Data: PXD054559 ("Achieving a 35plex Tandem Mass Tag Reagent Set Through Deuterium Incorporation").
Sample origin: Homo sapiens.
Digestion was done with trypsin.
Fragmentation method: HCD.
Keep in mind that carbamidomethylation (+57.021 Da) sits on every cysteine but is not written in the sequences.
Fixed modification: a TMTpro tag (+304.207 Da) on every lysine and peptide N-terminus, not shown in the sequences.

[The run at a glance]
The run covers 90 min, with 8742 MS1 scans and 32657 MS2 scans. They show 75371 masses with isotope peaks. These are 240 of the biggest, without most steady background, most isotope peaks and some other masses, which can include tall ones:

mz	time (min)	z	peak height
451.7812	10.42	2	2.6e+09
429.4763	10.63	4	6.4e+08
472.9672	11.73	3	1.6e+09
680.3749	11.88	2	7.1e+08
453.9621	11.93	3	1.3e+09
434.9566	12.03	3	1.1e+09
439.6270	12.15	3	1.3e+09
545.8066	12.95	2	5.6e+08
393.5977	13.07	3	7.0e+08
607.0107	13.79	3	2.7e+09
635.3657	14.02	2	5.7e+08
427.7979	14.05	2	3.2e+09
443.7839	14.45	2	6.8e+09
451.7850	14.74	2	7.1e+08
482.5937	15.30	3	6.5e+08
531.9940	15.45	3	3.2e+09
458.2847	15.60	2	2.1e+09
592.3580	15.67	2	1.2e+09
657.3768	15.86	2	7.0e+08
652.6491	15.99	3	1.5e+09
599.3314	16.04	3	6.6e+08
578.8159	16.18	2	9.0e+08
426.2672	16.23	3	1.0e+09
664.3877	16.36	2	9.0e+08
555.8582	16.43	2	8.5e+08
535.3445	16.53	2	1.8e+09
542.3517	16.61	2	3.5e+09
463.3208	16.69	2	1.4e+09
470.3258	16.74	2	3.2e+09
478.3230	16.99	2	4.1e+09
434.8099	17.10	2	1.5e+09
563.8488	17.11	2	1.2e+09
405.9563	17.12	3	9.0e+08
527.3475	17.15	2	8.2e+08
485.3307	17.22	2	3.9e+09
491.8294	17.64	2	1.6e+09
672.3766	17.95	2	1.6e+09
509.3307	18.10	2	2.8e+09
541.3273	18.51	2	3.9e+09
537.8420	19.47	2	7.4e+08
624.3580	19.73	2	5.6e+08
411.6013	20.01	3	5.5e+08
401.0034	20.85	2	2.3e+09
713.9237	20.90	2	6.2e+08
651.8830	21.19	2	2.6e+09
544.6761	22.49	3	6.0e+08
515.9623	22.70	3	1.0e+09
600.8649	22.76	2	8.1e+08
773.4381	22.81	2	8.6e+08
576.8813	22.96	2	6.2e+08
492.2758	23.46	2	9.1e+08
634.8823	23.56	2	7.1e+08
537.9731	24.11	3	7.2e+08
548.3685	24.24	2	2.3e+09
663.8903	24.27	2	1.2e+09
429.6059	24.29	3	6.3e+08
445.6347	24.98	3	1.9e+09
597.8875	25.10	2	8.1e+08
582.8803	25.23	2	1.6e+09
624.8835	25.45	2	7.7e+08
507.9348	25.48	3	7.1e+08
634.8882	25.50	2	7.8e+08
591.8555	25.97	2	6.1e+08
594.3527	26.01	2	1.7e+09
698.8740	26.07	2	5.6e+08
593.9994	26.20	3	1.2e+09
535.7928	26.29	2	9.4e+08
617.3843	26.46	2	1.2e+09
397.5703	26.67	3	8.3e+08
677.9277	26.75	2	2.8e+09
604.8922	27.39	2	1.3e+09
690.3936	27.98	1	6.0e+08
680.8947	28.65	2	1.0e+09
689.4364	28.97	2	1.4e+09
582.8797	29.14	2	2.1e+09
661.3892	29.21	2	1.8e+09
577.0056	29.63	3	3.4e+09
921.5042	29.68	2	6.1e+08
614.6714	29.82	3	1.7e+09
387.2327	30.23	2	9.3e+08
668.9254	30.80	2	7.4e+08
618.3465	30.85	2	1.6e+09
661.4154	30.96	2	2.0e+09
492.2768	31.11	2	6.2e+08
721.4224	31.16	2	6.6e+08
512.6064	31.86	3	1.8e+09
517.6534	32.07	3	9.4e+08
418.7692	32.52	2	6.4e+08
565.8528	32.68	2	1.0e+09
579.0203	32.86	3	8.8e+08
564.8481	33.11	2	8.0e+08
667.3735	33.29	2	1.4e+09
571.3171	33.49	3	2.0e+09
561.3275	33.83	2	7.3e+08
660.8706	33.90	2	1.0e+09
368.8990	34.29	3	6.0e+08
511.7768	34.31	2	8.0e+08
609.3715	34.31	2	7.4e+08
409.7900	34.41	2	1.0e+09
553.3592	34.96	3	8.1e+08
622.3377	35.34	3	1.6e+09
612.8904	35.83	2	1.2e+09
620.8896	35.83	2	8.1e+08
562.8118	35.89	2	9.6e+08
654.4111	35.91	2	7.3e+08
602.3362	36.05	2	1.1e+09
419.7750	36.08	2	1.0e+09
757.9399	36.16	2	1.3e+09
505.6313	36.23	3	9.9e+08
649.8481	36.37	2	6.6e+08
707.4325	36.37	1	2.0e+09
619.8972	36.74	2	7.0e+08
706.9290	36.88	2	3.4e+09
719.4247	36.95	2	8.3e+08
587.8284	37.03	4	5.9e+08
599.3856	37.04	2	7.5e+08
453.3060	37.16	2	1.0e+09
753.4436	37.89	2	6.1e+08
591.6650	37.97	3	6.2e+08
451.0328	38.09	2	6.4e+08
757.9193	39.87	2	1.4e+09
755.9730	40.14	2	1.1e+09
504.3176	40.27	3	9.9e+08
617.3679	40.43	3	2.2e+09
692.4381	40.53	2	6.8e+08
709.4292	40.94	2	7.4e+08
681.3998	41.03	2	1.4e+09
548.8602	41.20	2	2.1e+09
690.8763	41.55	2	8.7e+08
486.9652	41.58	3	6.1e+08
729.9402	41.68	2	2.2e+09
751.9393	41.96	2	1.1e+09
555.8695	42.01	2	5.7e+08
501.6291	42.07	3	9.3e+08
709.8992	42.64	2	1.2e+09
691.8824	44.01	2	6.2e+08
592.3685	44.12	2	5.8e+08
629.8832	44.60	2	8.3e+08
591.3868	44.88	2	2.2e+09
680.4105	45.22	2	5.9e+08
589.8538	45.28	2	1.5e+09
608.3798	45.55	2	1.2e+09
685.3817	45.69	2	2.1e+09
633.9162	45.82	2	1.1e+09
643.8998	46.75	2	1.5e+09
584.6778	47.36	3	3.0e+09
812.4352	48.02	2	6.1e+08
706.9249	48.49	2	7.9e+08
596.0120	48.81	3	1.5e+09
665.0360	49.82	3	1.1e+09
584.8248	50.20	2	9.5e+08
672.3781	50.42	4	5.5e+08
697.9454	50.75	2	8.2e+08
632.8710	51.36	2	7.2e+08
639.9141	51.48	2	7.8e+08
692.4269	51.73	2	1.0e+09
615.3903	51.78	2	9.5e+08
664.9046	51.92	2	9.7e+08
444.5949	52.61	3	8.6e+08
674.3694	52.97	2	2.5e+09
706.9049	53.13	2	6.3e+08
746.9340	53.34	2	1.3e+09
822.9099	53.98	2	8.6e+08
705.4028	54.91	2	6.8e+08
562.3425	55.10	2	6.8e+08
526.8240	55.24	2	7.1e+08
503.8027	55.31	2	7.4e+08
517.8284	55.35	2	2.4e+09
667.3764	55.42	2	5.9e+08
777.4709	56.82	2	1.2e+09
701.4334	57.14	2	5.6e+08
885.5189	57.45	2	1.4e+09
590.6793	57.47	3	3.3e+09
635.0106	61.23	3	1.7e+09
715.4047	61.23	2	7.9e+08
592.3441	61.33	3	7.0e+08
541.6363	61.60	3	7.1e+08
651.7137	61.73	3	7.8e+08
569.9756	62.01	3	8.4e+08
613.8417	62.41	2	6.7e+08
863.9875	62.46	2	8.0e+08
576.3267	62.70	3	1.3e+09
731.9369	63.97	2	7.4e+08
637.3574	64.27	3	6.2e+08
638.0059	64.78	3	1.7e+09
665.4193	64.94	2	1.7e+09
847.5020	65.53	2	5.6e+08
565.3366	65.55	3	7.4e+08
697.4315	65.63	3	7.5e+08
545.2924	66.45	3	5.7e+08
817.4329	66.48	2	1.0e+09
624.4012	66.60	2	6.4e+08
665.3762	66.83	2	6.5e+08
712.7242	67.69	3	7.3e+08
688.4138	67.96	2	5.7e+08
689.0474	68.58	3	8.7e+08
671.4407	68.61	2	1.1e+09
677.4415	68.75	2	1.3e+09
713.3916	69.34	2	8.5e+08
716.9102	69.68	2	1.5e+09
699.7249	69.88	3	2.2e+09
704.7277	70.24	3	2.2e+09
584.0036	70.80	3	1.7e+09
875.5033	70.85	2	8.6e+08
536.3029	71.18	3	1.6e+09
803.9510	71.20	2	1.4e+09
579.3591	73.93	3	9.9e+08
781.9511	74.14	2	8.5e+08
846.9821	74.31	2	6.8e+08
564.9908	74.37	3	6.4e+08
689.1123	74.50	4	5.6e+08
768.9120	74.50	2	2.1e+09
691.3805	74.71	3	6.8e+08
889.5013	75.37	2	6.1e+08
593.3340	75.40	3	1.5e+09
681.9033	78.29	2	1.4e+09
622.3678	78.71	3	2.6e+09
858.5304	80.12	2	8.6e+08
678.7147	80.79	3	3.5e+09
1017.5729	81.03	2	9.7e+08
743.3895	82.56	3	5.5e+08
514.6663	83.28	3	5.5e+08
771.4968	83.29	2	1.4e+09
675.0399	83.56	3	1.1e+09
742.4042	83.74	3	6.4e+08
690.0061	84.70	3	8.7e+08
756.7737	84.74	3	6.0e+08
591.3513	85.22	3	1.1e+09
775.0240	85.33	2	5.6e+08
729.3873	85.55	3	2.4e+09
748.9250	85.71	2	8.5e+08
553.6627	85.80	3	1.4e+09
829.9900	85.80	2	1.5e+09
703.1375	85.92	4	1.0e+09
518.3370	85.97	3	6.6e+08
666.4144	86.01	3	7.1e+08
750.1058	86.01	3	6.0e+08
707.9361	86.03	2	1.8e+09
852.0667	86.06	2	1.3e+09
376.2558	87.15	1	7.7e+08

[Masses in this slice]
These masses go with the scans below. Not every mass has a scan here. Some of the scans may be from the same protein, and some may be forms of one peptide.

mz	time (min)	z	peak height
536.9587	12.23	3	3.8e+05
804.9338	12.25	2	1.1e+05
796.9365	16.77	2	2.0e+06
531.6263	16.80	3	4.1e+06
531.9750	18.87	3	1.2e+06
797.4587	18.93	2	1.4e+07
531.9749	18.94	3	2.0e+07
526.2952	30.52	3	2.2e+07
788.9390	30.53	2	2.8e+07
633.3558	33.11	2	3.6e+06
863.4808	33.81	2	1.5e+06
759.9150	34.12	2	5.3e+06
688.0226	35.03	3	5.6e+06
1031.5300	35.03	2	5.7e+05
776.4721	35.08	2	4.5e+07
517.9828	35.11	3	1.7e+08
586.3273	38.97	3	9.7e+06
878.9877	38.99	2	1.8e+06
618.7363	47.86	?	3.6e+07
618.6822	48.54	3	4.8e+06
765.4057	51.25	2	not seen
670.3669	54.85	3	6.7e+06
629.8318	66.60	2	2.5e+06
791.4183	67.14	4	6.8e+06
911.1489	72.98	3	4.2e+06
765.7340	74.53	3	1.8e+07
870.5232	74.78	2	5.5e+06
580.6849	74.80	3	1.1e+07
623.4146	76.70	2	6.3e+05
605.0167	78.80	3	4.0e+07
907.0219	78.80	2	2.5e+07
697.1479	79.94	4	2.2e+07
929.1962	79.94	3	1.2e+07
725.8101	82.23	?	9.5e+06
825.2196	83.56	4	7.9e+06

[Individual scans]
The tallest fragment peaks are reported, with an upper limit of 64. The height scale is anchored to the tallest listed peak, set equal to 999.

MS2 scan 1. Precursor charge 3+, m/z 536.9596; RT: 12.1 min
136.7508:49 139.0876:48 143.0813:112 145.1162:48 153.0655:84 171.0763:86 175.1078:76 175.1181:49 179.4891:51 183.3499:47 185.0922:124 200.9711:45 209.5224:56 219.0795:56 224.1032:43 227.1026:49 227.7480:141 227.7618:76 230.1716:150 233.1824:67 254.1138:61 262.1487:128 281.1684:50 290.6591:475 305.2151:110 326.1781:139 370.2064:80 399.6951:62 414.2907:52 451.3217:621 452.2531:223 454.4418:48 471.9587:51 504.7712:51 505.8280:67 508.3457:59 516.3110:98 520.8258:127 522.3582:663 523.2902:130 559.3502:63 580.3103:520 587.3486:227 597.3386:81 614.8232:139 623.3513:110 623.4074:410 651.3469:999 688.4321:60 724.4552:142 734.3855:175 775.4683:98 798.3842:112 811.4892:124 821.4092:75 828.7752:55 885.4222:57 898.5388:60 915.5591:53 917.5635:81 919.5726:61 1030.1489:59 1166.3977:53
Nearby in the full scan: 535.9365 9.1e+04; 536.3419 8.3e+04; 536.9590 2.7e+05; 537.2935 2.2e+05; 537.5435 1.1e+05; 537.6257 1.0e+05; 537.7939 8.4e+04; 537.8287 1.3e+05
Candidate: M[Oxidation]AGAM[Oxidation]STTAK
Probability: 99%
Not ruled out: none in contention
Source protein: Charged multivesicular body protein 2b (CHMP2B, Q9UQN3)
Marked peaks:
ion	m/z
b4	651.3469
y2	522.3582
y1	451.3217
b3	580.3103
y3	623.4074
b4-CH4SO	587.3486
b1	452.2531
b5-CH4SO	734.3855
y4	724.4552
b2	523.2902
y5	811.4892
b5	798.3842
cleaved tag	305.2151
a4	623.3513
b3-CH4SO	516.3110
b6	885.4222
internal AM[Oxidation]	219.0795

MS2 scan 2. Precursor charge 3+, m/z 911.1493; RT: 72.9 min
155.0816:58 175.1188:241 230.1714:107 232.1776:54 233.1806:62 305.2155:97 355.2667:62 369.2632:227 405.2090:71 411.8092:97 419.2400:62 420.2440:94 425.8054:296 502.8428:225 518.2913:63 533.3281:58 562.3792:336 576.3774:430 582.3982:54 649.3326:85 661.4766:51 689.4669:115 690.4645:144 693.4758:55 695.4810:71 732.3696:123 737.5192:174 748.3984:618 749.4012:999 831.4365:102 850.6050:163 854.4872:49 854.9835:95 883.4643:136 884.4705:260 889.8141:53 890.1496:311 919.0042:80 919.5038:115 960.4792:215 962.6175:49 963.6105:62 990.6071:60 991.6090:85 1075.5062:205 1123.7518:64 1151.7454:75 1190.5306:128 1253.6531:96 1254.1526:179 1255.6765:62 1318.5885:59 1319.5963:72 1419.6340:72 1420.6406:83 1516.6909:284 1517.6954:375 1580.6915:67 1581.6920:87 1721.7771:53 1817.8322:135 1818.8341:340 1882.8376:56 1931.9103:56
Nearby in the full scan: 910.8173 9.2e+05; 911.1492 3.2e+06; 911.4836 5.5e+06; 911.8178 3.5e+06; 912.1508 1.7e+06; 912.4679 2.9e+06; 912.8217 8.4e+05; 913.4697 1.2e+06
Candidate: KLPGFPTQDDEVM[Oxidation]MLTER
Probability: 90%
Not ruled out: KLPGFPTQDDEVMM[Oxidation]LTER, 5%
Too few site-determining ions to place the modification firmly.
Source protein: Probable ATP-dependent RNA helicase DDX47 (DDX47, Q9H0S4)
Marked peaks for the first candidate:
ion	m/z
b5++	576.3774
y13-CH4SO isotope	1517.6954
b2++	425.8054
y13-CH4SO	1516.6909
y1	175.1188
b1++	369.2632
b4++	502.8428
y8-CH4SO	960.4792
y9-CH4SO	1075.5062
b1	737.5192
b2	850.6050
y16-CH4SO	1817.8322
y6-CH4SO	732.3696
b11++ isotope	919.5038
y7-CH4SO	831.4365
cleaved tag	305.2155
b10++ isotope	854.9835
y13 isotope	1581.6920
y5	649.3326
b11++	919.0042
b5	1151.7454
y3	405.2090
y13	1580.6915
a5	1123.7518
y4	518.2913
parent-CH4SO+++	889.8141
b10++	854.4872

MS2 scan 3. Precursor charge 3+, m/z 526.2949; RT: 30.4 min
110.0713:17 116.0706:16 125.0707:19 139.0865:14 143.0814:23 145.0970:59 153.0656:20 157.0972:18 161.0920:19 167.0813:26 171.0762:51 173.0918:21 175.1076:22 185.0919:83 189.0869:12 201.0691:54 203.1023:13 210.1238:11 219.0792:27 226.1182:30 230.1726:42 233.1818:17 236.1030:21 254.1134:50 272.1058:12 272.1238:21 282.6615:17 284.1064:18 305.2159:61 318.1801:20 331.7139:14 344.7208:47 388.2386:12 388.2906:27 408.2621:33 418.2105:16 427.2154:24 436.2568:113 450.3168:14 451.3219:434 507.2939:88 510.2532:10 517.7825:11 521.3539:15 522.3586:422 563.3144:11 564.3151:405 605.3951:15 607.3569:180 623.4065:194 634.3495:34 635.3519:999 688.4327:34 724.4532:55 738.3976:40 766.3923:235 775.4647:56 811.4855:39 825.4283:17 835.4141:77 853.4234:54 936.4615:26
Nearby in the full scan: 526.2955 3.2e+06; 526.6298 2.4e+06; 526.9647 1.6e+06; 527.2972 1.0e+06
Relative to scan 1, this peptide measures about 31.99 Da lighter. The peaks in common include scan 1's y1, y2, y3, y4 and y5. Moved by the same mass: scan 1's b5 to 766.3923, b6 to 853.4234.
Candidate: MAGAMSTTAK
Probability: 99%
Not ruled out: none in contention
Source protein: Charged multivesicular body protein 2b (CHMP2B, Q9UQN3)
Marked peaks:
ion	m/z
b4	635.3519
y1	451.3219
y2	522.3586
b3	564.3151
b5	766.3923
y3	623.4065
a4	607.3569
b1	436.2568
b2	507.2939
internal TT-H2O	185.0919
b6-H2O	835.4141
cleaved tag	305.2159
internal TA-CO	145.0970
y4	724.4532
b6	853.4234
internal MS-H2O	201.0691
internal ST-H2O	171.0762
a5	738.3976
y5	811.4855
a1	408.2621
internal MS	219.0792
b7-H2O	936.4615
internal TT-CO	175.1076
internal TA	173.0918
internal ST-CO	161.0920
a6	825.4283
y3-H2O	605.3951
internal TT	203.1023
internal ST	189.0869

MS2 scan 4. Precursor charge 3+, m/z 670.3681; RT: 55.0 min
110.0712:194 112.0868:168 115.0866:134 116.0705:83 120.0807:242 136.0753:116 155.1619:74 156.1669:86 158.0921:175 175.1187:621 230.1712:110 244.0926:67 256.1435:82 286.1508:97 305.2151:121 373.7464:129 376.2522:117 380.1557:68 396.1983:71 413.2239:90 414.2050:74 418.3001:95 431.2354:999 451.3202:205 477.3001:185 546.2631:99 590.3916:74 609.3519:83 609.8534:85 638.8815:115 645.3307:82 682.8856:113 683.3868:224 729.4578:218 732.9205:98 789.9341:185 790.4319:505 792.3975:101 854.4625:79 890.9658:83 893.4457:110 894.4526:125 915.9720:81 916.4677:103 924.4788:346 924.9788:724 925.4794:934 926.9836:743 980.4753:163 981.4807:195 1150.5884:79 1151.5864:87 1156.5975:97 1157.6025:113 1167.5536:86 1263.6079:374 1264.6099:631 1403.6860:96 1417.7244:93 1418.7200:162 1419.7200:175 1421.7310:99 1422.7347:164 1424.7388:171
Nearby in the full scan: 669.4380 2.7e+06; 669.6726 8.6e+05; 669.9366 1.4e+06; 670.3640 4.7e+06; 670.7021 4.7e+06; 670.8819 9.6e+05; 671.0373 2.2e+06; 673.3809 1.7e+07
Candidate: ATIRPWSTFVDQQR
Probability: 99%
Not ruled out: none in contention
Source protein: Prenylated Rab acceptor protein 1 (RABAC1, Q9UI14)
Marked peaks:
ion	m/z
y3	431.2354
y1	175.1187
y10	1263.6079
imm(F)	120.0807
b4-NH3	729.4578
y8 isotope	981.4807
b2	477.3001
b11++	789.9341
y1-NH3	158.0921
y11	1419.7200
imm(R-NH3)	112.0868
y8	980.4753
b4++	373.7464
y7 isotope	894.4526
cleaved tag	305.2151
b1	376.2522
b9++	682.8856
y7	893.4457
y6	792.3975
y4	546.2631
y2-NH3	286.1508
y3-H2O	413.2239
b8++ isotope	609.8534
b8++	609.3519
y5	645.3307
y3-NH3	414.2050

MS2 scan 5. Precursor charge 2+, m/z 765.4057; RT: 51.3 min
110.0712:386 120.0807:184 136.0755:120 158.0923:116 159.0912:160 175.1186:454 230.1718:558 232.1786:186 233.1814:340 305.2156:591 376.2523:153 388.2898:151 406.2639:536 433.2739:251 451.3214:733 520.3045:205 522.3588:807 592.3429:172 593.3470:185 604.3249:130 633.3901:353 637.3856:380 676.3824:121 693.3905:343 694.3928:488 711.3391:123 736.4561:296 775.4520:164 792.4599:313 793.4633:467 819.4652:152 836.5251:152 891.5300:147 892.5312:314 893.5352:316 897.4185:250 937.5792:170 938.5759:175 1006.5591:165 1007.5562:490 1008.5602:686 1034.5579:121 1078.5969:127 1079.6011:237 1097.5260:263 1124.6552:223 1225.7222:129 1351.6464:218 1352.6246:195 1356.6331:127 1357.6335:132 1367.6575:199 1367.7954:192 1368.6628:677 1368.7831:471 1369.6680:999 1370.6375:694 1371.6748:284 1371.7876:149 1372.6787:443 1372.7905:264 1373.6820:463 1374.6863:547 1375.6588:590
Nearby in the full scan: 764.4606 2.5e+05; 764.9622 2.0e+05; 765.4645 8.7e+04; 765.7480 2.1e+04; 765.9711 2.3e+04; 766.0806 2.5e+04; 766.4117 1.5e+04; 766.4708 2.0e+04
Candidate: QSIWTNFSSR
Probability: 90%
Not ruled out: none in contention
Source protein: Long-chain fatty acid transport protein 4 (SLC27A4, Q6P1M0)
Marked peaks:
ion	m/z
cleaved tag	305.2156
y1	175.1186
b3	633.3901
y9	1097.5260
b1	433.2739
y7	897.4185
b2	520.3045
imm(F)	120.0807
a6	1006.5591
imm(W)	159.0912
b4	819.4652
y6	711.3391
b6	1034.5579
y1-NH3	158.0923
Probable co-eluting peptide: TWTVVDAK, 2+, precursor 764.46. Ions: y1 451.3214, y2 522.3588, b2 592.3429, y3 637.3856, b3 693.3905, y4 736.4561, b4 792.4599, b5 891.5300

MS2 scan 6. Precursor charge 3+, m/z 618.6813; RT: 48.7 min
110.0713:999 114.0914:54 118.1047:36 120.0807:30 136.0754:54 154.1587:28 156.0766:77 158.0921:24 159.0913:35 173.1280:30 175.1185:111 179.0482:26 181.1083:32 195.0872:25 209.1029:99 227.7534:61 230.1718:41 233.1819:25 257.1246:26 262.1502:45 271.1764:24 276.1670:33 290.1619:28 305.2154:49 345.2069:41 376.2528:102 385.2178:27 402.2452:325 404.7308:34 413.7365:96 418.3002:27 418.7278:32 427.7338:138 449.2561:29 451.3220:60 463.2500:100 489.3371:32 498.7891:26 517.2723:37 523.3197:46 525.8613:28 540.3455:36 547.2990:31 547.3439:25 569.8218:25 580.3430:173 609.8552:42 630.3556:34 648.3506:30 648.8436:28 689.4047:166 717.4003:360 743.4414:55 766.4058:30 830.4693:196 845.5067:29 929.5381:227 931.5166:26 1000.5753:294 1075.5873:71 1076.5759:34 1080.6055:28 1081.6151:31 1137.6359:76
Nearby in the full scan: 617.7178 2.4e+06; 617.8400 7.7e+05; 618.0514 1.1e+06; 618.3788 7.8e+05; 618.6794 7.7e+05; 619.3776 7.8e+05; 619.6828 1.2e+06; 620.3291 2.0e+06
Candidate: AFGHHAVSLLDGGLR
Probability: 99%
Not ruled out: none in contention
Source protein: 3-mercaptopyruvate sulfurtransferase (MPST, P25325)
Marked peaks:
ion	m/z
imm(H)	110.0713
b4	717.4003
y4	402.2452
y10	1000.5753
y9	929.5381
y8	830.4693
b3	580.3430
a4	689.4047
b5++	427.7338
y1	175.1185
b1	376.2528
b6++	463.2500
internal HA	209.1029
y11	1137.6359
y7	743.4414
cleaved tag	305.2154
b2	523.3197
y5	517.2723
y6	630.3556
internal HA-CO	181.1083
b5-H2O++	418.7278
b8-H2O++	547.2990
imm(F)	120.0807
y4-NH3	385.2178
internal GH	195.0872
y2-NH3	271.1764
y1-NH3	158.0921

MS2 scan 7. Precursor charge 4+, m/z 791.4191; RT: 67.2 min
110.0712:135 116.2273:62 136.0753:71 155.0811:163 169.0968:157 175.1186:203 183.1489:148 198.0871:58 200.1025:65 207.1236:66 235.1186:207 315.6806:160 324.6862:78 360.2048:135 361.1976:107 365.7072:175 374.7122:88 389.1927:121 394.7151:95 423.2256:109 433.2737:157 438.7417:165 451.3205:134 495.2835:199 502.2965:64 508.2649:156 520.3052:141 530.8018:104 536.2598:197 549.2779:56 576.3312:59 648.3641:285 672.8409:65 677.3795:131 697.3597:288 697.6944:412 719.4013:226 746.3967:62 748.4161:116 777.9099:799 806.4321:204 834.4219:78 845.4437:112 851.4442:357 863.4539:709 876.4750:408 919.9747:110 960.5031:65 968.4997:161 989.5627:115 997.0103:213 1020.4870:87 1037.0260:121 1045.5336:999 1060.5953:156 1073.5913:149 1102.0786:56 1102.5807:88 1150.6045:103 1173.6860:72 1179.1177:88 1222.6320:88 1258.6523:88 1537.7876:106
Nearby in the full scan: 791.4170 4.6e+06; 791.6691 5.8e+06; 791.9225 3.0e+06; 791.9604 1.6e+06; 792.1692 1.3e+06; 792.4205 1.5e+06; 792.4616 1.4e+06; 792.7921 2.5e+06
Candidate: GASQASGPLPGPHFPLPGR[Methyl]GEVWGPGYR
Probability: 85%
Not ruled out: none in contention
Source protein: Thyroid receptor-interacting protein 6 (TRIP6, Q15654)
Marked peaks:
ion	m/z
y19++	1045.5336
y14++	777.9099
b7	863.4539
y19+++ isotope	697.6944
y15++	851.4442
y19+++	697.3597
b4	648.3641
b5	719.4013
y18++	997.0103
internal PH	235.1186
b6	806.4321
y1	175.1186
internal PGPHF	536.2598
internal GP	155.0811
y17++	968.4997
b2	433.2737
b9	1073.5913
b3	520.3052
imm(H)	110.0712
y19-NH3++	1037.0260
internal PGPH	389.1927
b7-H2O	845.4437
y16++	919.9747
y14-NH3	1537.7876
y21++	1150.6045
y22++	1179.1177
y23++	1222.6320
y20++ isotope	1102.5807
y9	1020.4870
y7	834.4219
imm(Y)	136.0753
internal PH-CO	207.1236
b8	960.5031
internal QA	200.1025
y12++	672.8409
b3-H2O	502.2965
y20++	1102.0786
y5	549.2779

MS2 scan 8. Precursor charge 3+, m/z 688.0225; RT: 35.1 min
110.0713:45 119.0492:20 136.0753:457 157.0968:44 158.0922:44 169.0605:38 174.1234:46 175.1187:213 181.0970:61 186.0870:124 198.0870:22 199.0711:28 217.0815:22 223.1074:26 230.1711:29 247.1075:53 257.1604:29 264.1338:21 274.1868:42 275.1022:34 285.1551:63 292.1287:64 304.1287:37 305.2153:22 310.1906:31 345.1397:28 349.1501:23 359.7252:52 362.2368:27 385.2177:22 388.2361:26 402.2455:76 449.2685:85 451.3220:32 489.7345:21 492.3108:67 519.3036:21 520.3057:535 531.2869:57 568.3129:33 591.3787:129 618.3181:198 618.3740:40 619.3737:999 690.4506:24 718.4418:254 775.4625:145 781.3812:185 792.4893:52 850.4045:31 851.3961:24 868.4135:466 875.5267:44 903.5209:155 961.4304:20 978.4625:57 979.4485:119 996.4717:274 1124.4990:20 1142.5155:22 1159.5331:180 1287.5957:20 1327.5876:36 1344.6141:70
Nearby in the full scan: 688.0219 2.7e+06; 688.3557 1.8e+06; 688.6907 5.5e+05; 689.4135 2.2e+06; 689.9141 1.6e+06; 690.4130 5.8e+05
Candidate: GSAVVGQYQSYSEQVR
Probability: 99%
Not ruled out: none in contention
Source protein: GDH/6PGL endoplasmic bifunctional protein (H6PD, O95479)
Marked peaks:
ion	m/z
b4	619.3737
b3	520.3057
y7	868.4135
imm(Y)	136.0753
y8	996.4717
b5	718.4418
y1	175.1187
y5	618.3181
y6	781.3812
y9	1159.5331
b7	903.5209
b6	775.4625
a4	591.3787
internal GQ	186.0870
y8-NH3	979.4485
b2	449.2685
y3	402.2455
y11	1344.6141
a3	492.3108
internal QY	292.1287
internal VGQ	285.1551
y8-H2O	978.4625
y4	531.2869
a7	875.5267
y1-NH3	158.0922
internal VG	157.0968
y2	274.1868
y11-NH3	1327.5876
y7-H2O	850.4045
y2-NH3	257.1604
internal SEQ	345.1397
internal SE-H2O	199.0711
b1	362.2368
a5	690.4506
y7-NH3	851.3961
internal GQY	349.1501
y9-NH3	1142.5155
cleaved tag	305.2153
y3-NH3	385.2177
internal SE	217.0815
internal QY-CO	264.1338
y8-H2O++	489.7345
y10	1287.5957

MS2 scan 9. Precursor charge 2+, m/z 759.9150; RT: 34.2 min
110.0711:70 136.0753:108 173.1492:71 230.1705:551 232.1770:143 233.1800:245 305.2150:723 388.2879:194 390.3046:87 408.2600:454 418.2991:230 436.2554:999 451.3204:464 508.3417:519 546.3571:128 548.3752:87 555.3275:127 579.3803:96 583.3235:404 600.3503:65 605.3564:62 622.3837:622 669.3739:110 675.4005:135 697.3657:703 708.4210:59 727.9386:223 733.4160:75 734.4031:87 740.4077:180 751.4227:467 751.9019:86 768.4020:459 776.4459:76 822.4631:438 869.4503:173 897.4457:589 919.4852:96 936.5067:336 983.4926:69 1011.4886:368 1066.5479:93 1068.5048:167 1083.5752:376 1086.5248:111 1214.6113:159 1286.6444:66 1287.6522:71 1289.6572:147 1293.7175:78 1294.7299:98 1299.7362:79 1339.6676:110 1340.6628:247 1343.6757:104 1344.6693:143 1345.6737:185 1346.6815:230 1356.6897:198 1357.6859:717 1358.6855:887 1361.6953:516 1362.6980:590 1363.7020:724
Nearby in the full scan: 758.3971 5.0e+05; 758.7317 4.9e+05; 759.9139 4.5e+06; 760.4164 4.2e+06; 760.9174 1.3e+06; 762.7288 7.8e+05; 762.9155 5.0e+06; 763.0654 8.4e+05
Candidate: MFNAENGK
Probability: 99%
Not ruled out: none in contention
Source protein: Transaldolase (TALDO1, P37837)
Marked peaks:
ion	m/z
b1	436.2554
cleaved tag	305.2150
b3	697.3657
y3	622.3837
b5	897.4457
y2	508.3417
y4	751.4227
y1	451.3204
b4	768.4020
a1	408.2600
y5	822.4631
b2	583.3235
y7	1083.5752
b6	1011.4886
y6	936.5067
a4	740.4077
a5	869.4503
b7	1068.5048
a2	555.3275
a3	669.3739
y6-NH3	919.4852
y7-NH3	1066.5479
y4-NH3	734.4031
y4-H2O	733.4160
a6	983.4926
y3-NH3	605.3564

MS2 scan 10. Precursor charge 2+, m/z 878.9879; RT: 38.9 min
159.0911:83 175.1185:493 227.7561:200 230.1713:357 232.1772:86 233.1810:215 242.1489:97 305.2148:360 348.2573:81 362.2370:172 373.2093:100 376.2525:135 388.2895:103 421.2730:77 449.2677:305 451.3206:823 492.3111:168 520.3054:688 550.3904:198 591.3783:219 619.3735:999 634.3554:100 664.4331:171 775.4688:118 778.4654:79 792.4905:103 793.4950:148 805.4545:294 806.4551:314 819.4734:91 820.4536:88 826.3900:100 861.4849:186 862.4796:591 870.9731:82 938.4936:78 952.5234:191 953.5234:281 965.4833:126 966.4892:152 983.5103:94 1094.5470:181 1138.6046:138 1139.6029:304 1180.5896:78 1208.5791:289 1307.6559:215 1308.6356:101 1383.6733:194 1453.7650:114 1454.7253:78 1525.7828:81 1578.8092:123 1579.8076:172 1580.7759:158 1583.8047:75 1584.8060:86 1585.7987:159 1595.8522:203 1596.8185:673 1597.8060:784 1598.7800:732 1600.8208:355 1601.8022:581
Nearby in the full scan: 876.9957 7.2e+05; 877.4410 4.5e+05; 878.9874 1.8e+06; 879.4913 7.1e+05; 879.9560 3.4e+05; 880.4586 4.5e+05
Candidate: GSAVWCQNVK
Probability: 99%
Not ruled out: none in contention
Source protein: Prosaposin (PSAP, P07602)
Marked peaks:
ion	m/z
b4	619.3735
y1	451.3206
b3	520.3054
cleaved tag	305.2148
b2	449.2677
b5	805.4545
a4	591.3783
y2	550.3904
y5	952.5234
b1	362.2370
y3	664.4331
a3	492.3111
b6 isotope	966.4892
y6	1138.6046
b6	965.4833
y4-NH3	775.4688
y4	792.4905
imm(W)	159.0911
a2	421.2730
Probable co-eluting peptide: AGAGSATLSMAYAGAR, 2+, precursor 879.96. Ions: y1 175.1185, b7 820.4536, y8 826.3900, y15 1383.6733, b15 1584.8060

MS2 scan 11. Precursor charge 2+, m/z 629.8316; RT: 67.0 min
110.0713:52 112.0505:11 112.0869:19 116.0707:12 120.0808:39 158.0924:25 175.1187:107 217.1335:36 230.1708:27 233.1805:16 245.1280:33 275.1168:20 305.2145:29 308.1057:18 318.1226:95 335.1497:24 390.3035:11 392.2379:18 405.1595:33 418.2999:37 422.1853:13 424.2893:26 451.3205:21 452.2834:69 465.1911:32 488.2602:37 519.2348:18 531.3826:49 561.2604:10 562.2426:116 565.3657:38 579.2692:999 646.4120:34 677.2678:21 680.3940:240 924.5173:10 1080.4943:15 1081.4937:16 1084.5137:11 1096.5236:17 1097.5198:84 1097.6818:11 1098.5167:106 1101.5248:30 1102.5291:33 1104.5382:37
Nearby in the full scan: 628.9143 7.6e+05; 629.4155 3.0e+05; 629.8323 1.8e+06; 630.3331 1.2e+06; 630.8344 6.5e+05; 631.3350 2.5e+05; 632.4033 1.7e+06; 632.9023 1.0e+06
Candidate: FIDPFCR
Probability: 99%
Not ruled out: none in contention
Source protein: Ribosomal RNA processing protein 1 homolog A (RRP1, P56182)
Marked peaks:
ion	m/z
y4	579.2692
b3	680.3940
y4-NH3	562.2426
y1	175.1187
y2-NH3	318.1226
b1	452.2834
imm(F)	120.0808
b2	565.3657
internal PF-CO	217.1335
internal PF	245.1280
internal PFC	405.1595
y3-NH3	465.1911
cleaved tag	305.2145
a1	424.2893
y1-NH3	158.0924
y2	335.1497
y5-NH3	677.2678
imm(R-NH3)	112.0869
internal FC	308.1057
b5	924.5173
y4-H2O	561.2604

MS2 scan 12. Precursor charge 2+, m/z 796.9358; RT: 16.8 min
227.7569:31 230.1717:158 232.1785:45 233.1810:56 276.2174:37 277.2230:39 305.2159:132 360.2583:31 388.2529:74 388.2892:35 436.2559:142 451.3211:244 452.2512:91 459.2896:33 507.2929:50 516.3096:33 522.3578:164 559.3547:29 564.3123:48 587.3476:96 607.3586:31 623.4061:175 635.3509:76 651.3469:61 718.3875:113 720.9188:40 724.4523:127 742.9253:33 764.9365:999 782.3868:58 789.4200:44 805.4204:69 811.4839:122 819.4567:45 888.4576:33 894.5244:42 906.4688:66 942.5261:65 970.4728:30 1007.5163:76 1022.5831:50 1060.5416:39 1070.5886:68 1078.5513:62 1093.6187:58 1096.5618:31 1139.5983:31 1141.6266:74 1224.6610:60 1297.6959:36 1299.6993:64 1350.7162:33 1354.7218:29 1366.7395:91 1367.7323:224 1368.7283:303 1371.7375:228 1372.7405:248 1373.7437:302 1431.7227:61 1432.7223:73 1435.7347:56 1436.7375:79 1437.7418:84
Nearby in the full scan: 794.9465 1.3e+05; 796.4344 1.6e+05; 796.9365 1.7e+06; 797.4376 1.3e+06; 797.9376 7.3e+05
Against scan 1, this peptide measures about 16.00 Da lighter. The peaks in common include that scan's b1, b4, y1, y2, y3, y4 and y5. Moved by the same mass: scan 1's b5 to 782.3868.
Candidate: M[Oxidation]AGAMSTTAK
Probability: 95%
Not ruled out: none in contention
Source protein: Charged multivesicular body protein 2b (CHMP2B, Q9UQN3)
Marked peaks:
ion	m/z
parent-CH4SO++	764.9365
y1	451.3211
y3	623.4061
y2	522.3578
cleaved tag	305.2159
y4	724.4523
y5	811.4839
b5-CH4SO	718.3875
b4-CH4SO	587.3476
b1	452.2512
b8-CH4SO	1007.5163
y9	1141.6266
b6-CH4SO	805.4204
y8	1070.5886
b7-CH4SO	906.4688
y6	942.5261
b9-CH4SO	1078.5513
b4	651.3469
b5	782.3868
b2-CH4SO	459.2896
b3-CH4SO	516.3096
b7	970.4728

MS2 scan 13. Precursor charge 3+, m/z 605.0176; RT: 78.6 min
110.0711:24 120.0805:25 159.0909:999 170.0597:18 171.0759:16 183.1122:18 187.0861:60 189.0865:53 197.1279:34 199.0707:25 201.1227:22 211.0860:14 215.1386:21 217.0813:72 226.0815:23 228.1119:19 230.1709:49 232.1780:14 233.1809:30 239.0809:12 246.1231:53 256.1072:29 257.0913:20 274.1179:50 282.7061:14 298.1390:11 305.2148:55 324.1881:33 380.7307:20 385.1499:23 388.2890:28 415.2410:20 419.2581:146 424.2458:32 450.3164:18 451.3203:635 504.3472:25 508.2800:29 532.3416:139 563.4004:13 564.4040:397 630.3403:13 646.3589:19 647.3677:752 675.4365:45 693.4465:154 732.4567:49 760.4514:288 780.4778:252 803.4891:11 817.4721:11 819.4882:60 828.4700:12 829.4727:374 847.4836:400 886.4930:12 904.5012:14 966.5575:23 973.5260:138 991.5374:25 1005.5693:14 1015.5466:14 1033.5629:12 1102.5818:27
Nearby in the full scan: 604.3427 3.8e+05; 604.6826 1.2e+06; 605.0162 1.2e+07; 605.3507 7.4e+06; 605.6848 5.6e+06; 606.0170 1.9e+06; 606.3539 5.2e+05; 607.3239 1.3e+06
Candidate: NLDLSWSELK
Probability: 99%
Not ruled out: none in contention
Source protein: Nuclear pore complex protein Nup160 (NUP160, Q12769)
Marked peaks:
ion	m/z
imm(W)	159.0909
b3	647.3677
y1	451.3203
b5	847.4836
y2	564.4040
b5-H2O	829.4727
b4	760.4514
y4	780.4778
y3	693.4465
b1	419.2581
b2	532.3416
internal SE	217.0813
a5	819.4882
cleaved tag	305.2148
internal SE-CO	189.0865
internal SW-CO	246.1231
internal SW	274.1179
a4	732.4567
y3-H2O	675.4365
internal SW-H2O	256.1072
b7-H2O	1102.5818
a2	504.3472
internal SE-H2O	199.0707
y5	966.5575
internal LS	201.1227
internal LS-H2O	183.1122
b6-H2O	1015.5466
y2++	282.7061
a6	1005.5693
b3-NH3	630.3403
b6	1033.5629

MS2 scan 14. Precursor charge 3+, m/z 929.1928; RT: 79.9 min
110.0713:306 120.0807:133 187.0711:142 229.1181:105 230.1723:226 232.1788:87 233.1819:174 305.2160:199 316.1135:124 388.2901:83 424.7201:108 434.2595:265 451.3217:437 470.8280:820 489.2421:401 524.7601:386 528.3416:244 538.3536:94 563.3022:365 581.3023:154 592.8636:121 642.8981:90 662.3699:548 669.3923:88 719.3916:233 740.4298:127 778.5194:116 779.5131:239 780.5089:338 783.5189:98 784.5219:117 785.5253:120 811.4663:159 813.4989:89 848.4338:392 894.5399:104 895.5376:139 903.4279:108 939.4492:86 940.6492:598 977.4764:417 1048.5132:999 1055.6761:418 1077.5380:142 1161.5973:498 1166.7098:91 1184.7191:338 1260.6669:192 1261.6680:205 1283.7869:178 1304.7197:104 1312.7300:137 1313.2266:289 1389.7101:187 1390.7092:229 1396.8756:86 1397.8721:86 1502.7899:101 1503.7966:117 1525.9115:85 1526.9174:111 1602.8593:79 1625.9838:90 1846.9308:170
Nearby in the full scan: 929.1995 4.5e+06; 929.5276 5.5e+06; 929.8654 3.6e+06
Candidate: EEVGEEAIVELVEN[Deamidated]GKK
Probability: 99%
Not ruled out: none in contention
Source protein: Myosin-9 (MYH9, P35579)
Marked peaks:
ion	m/z
b7	1048.5132
y3++	470.8280
y3	940.6492
b3	662.3699
b8	1161.5973
y1	451.3217
y4	1055.6761
b6	977.4764
b5	848.4338
b2	563.3022
y5	1184.7191
b1	434.2595
y4++	528.3416
b4	719.3916
b10 isotope	1390.7092
b9 isotope	1261.6680
cleaved tag	305.2160
b9	1260.6669
b10	1389.7101
y6	1283.7869
internal GE	187.0711
internal GEE	316.1135
y5++	592.8636
b11 isotope	1503.7966
y8 isotope	1526.9174
internal EV	229.1181
b11	1502.7899
y5-H2O	1166.7098
y7 isotope	1397.8721
y7	1396.8756
y8	1525.9115

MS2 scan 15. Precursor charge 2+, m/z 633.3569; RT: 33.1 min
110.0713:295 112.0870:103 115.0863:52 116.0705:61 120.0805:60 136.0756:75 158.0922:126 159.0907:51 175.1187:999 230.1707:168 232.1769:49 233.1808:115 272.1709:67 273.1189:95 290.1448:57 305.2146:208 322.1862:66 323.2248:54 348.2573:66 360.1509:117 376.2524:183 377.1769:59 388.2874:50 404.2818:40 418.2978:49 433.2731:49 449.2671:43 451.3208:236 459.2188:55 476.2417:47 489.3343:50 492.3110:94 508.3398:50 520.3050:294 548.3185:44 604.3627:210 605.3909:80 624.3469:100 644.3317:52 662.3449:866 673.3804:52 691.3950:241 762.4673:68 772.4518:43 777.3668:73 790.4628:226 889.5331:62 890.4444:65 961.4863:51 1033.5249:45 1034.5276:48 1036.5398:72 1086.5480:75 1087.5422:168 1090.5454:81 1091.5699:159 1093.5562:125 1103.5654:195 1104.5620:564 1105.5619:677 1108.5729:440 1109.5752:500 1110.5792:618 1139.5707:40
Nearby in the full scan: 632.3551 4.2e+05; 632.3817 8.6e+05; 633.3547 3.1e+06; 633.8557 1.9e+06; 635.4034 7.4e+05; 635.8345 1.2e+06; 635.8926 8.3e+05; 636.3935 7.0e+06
Candidate: ALDSVVSDR
Probability: 99%
Not ruled out: none in contention
Source protein: Diacylglycerol lipase-beta (DAGLB, Q8NCG7)
Marked peaks:
ion	m/z
y1	175.1187
y6	662.3449
b4	691.3950
b5	790.4628
b3	604.3627
cleaved tag	305.2146
b1	376.2524
b8	1091.5699
y1-NH3	158.0922
y3-NH3	360.1509
imm(R-NH3)	112.0870
parent-H2O++	624.3469
y2-NH3	273.1189
y7	777.3668
a5	762.4673
a1	348.2573
y8	890.4444
b6	889.5331
y3	377.1769
y2	290.1448
y4-NH3	459.2188
b4-H2O	673.3804
y6-H2O	644.3317
b2	489.3343
y4	476.2417
b5-H2O	772.4518

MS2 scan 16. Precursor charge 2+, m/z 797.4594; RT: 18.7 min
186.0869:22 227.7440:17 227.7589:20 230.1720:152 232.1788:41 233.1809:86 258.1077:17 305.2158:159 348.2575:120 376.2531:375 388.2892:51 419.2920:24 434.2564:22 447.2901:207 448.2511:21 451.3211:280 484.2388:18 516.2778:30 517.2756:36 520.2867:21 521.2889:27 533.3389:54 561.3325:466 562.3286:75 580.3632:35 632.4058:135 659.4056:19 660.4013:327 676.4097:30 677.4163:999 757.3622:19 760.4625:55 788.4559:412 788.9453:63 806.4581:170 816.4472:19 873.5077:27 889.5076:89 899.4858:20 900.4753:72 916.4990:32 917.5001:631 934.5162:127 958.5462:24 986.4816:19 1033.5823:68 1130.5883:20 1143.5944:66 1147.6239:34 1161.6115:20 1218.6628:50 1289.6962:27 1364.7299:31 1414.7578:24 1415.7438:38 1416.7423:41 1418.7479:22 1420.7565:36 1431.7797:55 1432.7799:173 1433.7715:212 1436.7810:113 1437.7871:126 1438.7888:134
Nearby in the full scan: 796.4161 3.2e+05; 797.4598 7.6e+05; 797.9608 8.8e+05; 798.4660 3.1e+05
Candidate: AANVQEPEK
Probability: 99%
Not ruled out: none in contention
Source protein: Ribosomal RNA processing protein 1 homolog A (RRP1, P56182)
Marked peaks:
ion	m/z
y3	677.4163
b6	917.5001
b3	561.3325
b5	788.4559
b1	376.2531
b4	660.4013
y1	451.3211
b2	447.2901
y4	806.4581
cleaved tag	305.2158
a4	632.4058
y5	934.5162
a1	348.2575
a6	889.5076
b6-NH3	900.4753
y6	1033.5823
b8	1143.5944
parent-NH3++	788.9453
a5	760.4625
a3	533.3389
y8	1218.6628
y2	580.3632
y7	1147.6239
y5-H2O	916.4990
a2	419.2920
internal AN	186.0869
y7-NH3	1130.5883
b6-H2O	899.4858
y3-H2O	659.4056
internal QE	258.1077

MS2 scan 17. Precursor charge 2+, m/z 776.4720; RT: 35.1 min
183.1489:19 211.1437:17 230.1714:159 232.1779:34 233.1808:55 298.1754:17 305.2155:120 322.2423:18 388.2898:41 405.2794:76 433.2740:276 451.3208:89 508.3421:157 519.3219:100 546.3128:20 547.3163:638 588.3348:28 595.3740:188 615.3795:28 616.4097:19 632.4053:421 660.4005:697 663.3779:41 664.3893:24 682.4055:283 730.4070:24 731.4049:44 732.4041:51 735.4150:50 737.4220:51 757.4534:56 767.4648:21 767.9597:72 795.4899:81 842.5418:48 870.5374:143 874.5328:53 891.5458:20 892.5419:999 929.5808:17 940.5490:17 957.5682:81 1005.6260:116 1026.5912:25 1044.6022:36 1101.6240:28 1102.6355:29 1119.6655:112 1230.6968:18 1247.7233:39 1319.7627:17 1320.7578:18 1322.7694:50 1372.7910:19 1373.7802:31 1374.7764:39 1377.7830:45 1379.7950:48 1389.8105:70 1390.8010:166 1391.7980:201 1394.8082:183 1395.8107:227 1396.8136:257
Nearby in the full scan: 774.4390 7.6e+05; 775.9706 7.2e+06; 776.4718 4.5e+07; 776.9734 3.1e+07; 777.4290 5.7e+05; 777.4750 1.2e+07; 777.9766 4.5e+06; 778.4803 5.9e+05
Candidate: QNLPLSSGK
Probability: 99%
Not ruled out: none in contention
Source protein: 3-mercaptopyruvate sulfurtransferase (MPST, P25325)
Marked peaks:
ion	m/z
y6	892.5419
b3	660.4005
b2	547.3163
a3	632.4053
y4	682.4055
b1	433.2740
y3	595.3740
y2	508.3421
b5	870.5374
cleaved tag	305.2155
y7	1005.6260
y8	1119.6655
a2	519.3219
y1	451.3208
b6	957.5682
y5	795.4899
a1	405.2794
parent-NH3++	767.9597
b4	757.4534
y6-H2O	874.5328
a5	842.5418
b7	1044.6022
y8-NH3	1102.6355
b8	1101.6240
b7-H2O	1026.5912
y4-H2O	664.3893
parent-H2O++	767.4648
internal LP-CO	183.1489
a6	929.5808
internal PLS	298.1754
b6-NH3	940.5490
internal LP	211.1437

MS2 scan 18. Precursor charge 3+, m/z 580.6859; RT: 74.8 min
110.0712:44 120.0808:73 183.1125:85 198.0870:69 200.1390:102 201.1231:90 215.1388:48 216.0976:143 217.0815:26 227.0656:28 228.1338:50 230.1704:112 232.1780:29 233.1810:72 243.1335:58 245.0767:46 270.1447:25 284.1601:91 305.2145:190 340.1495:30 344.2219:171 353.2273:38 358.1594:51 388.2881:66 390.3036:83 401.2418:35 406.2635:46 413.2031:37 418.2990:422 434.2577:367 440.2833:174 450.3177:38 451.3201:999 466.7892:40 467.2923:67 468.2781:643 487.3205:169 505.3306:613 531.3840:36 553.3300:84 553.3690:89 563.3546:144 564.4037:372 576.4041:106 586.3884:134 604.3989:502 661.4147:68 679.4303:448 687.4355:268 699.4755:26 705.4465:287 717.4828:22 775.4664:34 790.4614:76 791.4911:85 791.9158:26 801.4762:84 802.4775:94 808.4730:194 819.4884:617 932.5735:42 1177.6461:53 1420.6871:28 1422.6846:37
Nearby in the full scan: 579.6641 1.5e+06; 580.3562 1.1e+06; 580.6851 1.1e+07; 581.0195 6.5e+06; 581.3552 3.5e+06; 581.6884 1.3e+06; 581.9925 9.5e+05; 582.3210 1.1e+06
Candidate: LSVTNLEDLK
Probability: 99%
Not ruled out: none in contention
Source protein: Diacylglycerol lipase-beta (DAGLB, Q8NCG7)
Marked peaks:
ion	m/z
y1	451.3201
b5	819.4884
b2	505.3306
b3	604.3989
y3	679.4303
b1	418.2990
y2	564.4037
b4	705.4465
b4-H2O	687.4355
y4	808.4730
cleaved tag	305.2145
b2-H2O	487.3205
internal TN	216.0976
b3-H2O	586.3884
a3	576.4041
internal NL-CO	200.1390
internal VT	201.1231
a5	791.4911
internal VT-H2O	183.1125
b5-H2O	801.4762
a1	390.3036
y4-H2O	790.4614
internal TN-H2O	198.0870
y3-H2O	661.4147
internal LE	243.1335
internal LED	358.1594
internal NL	228.1338
internal LE-CO	215.1388
internal ED	245.0767
b6	932.5735
internal LED-H2O	340.1495
internal ED-H2O	227.0656
internal ED-CO	217.0815

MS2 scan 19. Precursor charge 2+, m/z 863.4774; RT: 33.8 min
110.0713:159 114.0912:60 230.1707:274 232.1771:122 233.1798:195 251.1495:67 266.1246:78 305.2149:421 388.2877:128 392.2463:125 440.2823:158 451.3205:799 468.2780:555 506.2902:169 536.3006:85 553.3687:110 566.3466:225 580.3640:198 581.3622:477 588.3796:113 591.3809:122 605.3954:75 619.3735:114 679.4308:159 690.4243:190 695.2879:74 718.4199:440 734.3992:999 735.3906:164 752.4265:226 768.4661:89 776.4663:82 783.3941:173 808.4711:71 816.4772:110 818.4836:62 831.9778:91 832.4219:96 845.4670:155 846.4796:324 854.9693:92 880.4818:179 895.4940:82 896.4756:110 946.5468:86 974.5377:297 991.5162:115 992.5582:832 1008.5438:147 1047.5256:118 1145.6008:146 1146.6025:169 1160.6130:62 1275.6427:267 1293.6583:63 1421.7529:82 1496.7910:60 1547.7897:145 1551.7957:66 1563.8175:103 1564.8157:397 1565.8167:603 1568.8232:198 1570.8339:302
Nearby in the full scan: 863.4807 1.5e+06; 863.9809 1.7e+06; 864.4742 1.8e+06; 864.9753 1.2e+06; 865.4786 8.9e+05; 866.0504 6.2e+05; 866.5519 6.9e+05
Candidate: YLHQQWDK
Probability: 90%
Not ruled out: none in contention
Source protein: DET1- and DDB1-associated protein 1 (DDA1, Q9BW61)
Marked peaks:
ion	m/z
y1	451.3205
b1	468.2780
b2	581.3622
b3	718.4199
cleaved tag	305.2149
b4	846.4796
b5	974.5377
b7	1275.6427
y3	752.4265
y2	566.3466
a3	690.4243
y4	880.4818
y6 isotope	1146.6025
imm(H)	110.0713
a1	440.2823
y5	1008.5438
y6	1145.6008
y5-NH3	991.5162
a2	553.3687
parent-NH3++	854.9693
a5	946.5468
a4	818.4836
b6	1160.6130

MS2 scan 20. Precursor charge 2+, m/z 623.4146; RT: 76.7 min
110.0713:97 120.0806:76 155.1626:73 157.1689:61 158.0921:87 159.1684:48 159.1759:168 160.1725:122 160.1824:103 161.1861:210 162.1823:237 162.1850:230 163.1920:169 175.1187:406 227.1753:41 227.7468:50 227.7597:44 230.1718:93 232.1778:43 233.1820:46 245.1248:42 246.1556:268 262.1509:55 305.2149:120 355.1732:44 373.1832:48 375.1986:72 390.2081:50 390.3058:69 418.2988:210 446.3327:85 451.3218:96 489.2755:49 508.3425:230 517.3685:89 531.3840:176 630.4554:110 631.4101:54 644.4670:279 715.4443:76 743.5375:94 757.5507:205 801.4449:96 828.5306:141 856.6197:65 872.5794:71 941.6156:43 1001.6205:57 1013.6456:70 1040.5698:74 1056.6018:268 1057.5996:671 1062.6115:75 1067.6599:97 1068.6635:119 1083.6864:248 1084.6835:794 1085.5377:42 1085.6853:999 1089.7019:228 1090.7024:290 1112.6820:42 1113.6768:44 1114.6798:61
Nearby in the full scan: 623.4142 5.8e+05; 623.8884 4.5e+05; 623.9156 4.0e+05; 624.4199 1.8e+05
Candidate: ILLLVQSR
Probability: 99%
Not ruled out: none in contention
Source protein: Ectopic P granules protein 5 homolog (EPG5, Q9HCE0)
Marked peaks:
ion	m/z
y1	175.1187
b3	644.4670
b1	418.2988
b4	757.5507
b2	531.3840
y7	828.5306
cleaved tag	305.2149
y1-NH3	158.0921
y6	715.4443
a1	390.3058
b5	856.6197
y2	262.1509
y3	390.2081
y4	489.2755
y3-NH3	373.1832
y2-NH3	245.1248

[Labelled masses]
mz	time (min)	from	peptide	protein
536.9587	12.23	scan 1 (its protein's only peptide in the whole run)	M[Oxidation]AGAM[Oxidation]STTAK	CHMP2B (rests on one peptide)
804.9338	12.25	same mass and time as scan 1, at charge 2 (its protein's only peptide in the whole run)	M[Oxidation]AGAM[Oxidation]STTAK	CHMP2B (rests on one peptide)
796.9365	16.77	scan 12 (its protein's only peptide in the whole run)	M[Oxidation]AGAMSTTAK	CHMP2B (rests on one peptide)
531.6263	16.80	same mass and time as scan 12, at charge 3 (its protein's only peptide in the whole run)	M[Oxidation]AGAMSTTAK	CHMP2B (rests on one peptide)
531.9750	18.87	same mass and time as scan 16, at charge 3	AANVQEPEK	RRP1
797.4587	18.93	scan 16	AANVQEPEK	RRP1
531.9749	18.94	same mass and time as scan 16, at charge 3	AANVQEPEK	RRP1
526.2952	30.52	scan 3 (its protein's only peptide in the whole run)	MAGAMSTTAK	CHMP2B (rests on one peptide)
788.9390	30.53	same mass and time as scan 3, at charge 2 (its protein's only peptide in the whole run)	MAGAMSTTAK	CHMP2B (rests on one peptide)
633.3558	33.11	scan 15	ALDSVVSDR	DAGLB
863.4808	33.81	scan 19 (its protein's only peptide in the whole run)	YLHQQWDK	DDA1 (rests on one peptide)
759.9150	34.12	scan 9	MFNAENGK	TALDO1
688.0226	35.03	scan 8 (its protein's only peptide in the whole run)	GSAVVGQYQSYSEQVR	H6PD (rests on one peptide)
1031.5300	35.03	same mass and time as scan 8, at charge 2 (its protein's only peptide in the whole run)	GSAVVGQYQSYSEQVR	H6PD (rests on one peptide)
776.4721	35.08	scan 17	QNLPLSSGK	MPST
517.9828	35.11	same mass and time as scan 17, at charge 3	QNLPLSSGK	MPST
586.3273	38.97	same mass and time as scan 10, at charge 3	GSAVWCQNVK	PSAP
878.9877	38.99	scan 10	GSAVWCQNVK	PSAP
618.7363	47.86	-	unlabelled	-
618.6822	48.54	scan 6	AFGHHAVSLLDGGLR	MPST
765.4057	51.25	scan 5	QSIWTNFSSR	SLC27A4
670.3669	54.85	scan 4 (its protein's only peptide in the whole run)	ATIRPWSTFVDQQR	RABAC1 (rests on one peptide)
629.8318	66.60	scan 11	FIDPFCR	RRP1
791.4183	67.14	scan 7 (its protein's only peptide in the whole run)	GASQASGPLPGPHFPLPGR[Methyl]GEVWGPGYR	TRIP6 (rests on one peptide)
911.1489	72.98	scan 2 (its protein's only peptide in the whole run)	KLPGFPTQDDEVM[Oxidation]MLTER (site uncertain)	DDX47 (rests on one peptide)
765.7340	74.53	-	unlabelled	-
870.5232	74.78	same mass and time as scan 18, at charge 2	LSVTNLEDLK	DAGLB
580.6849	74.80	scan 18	LSVTNLEDLK	DAGLB
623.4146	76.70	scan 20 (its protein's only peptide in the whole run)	ILLLVQSR	EPG5 (rests on one peptide)
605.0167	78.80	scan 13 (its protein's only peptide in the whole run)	NLDLSWSELK	NUP160 (rests on one peptide)
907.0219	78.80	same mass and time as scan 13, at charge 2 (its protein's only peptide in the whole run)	NLDLSWSELK	NUP160 (rests on one peptide)
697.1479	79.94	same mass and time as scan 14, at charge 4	EEVGEEAIVELVEN[Deamidated]GKK	MYH9
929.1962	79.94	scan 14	EEVGEEAIVELVEN[Deamidated]GKK	MYH9
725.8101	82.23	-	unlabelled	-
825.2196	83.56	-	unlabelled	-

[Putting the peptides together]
- Scans 6 and 17: 2 peptides of 3-mercaptopyruvate sulfurtransferase (MPST, P25325). These scans cover residues 119-133 and 138-146 of its 297 residues.
- Scans 11 and 16: 2 peptides of Ribosomal RNA processing protein 1 homolog A (RRP1, P56182). These scans cover residues 193-199 and 447-455 of its 461 residues.
- Scans 15 and 18: 2 peptides of Diacylglycerol lipase-beta (DAGLB, Q8NCG7). These scans cover residues 500-509 and 647-655 of its 672 residues.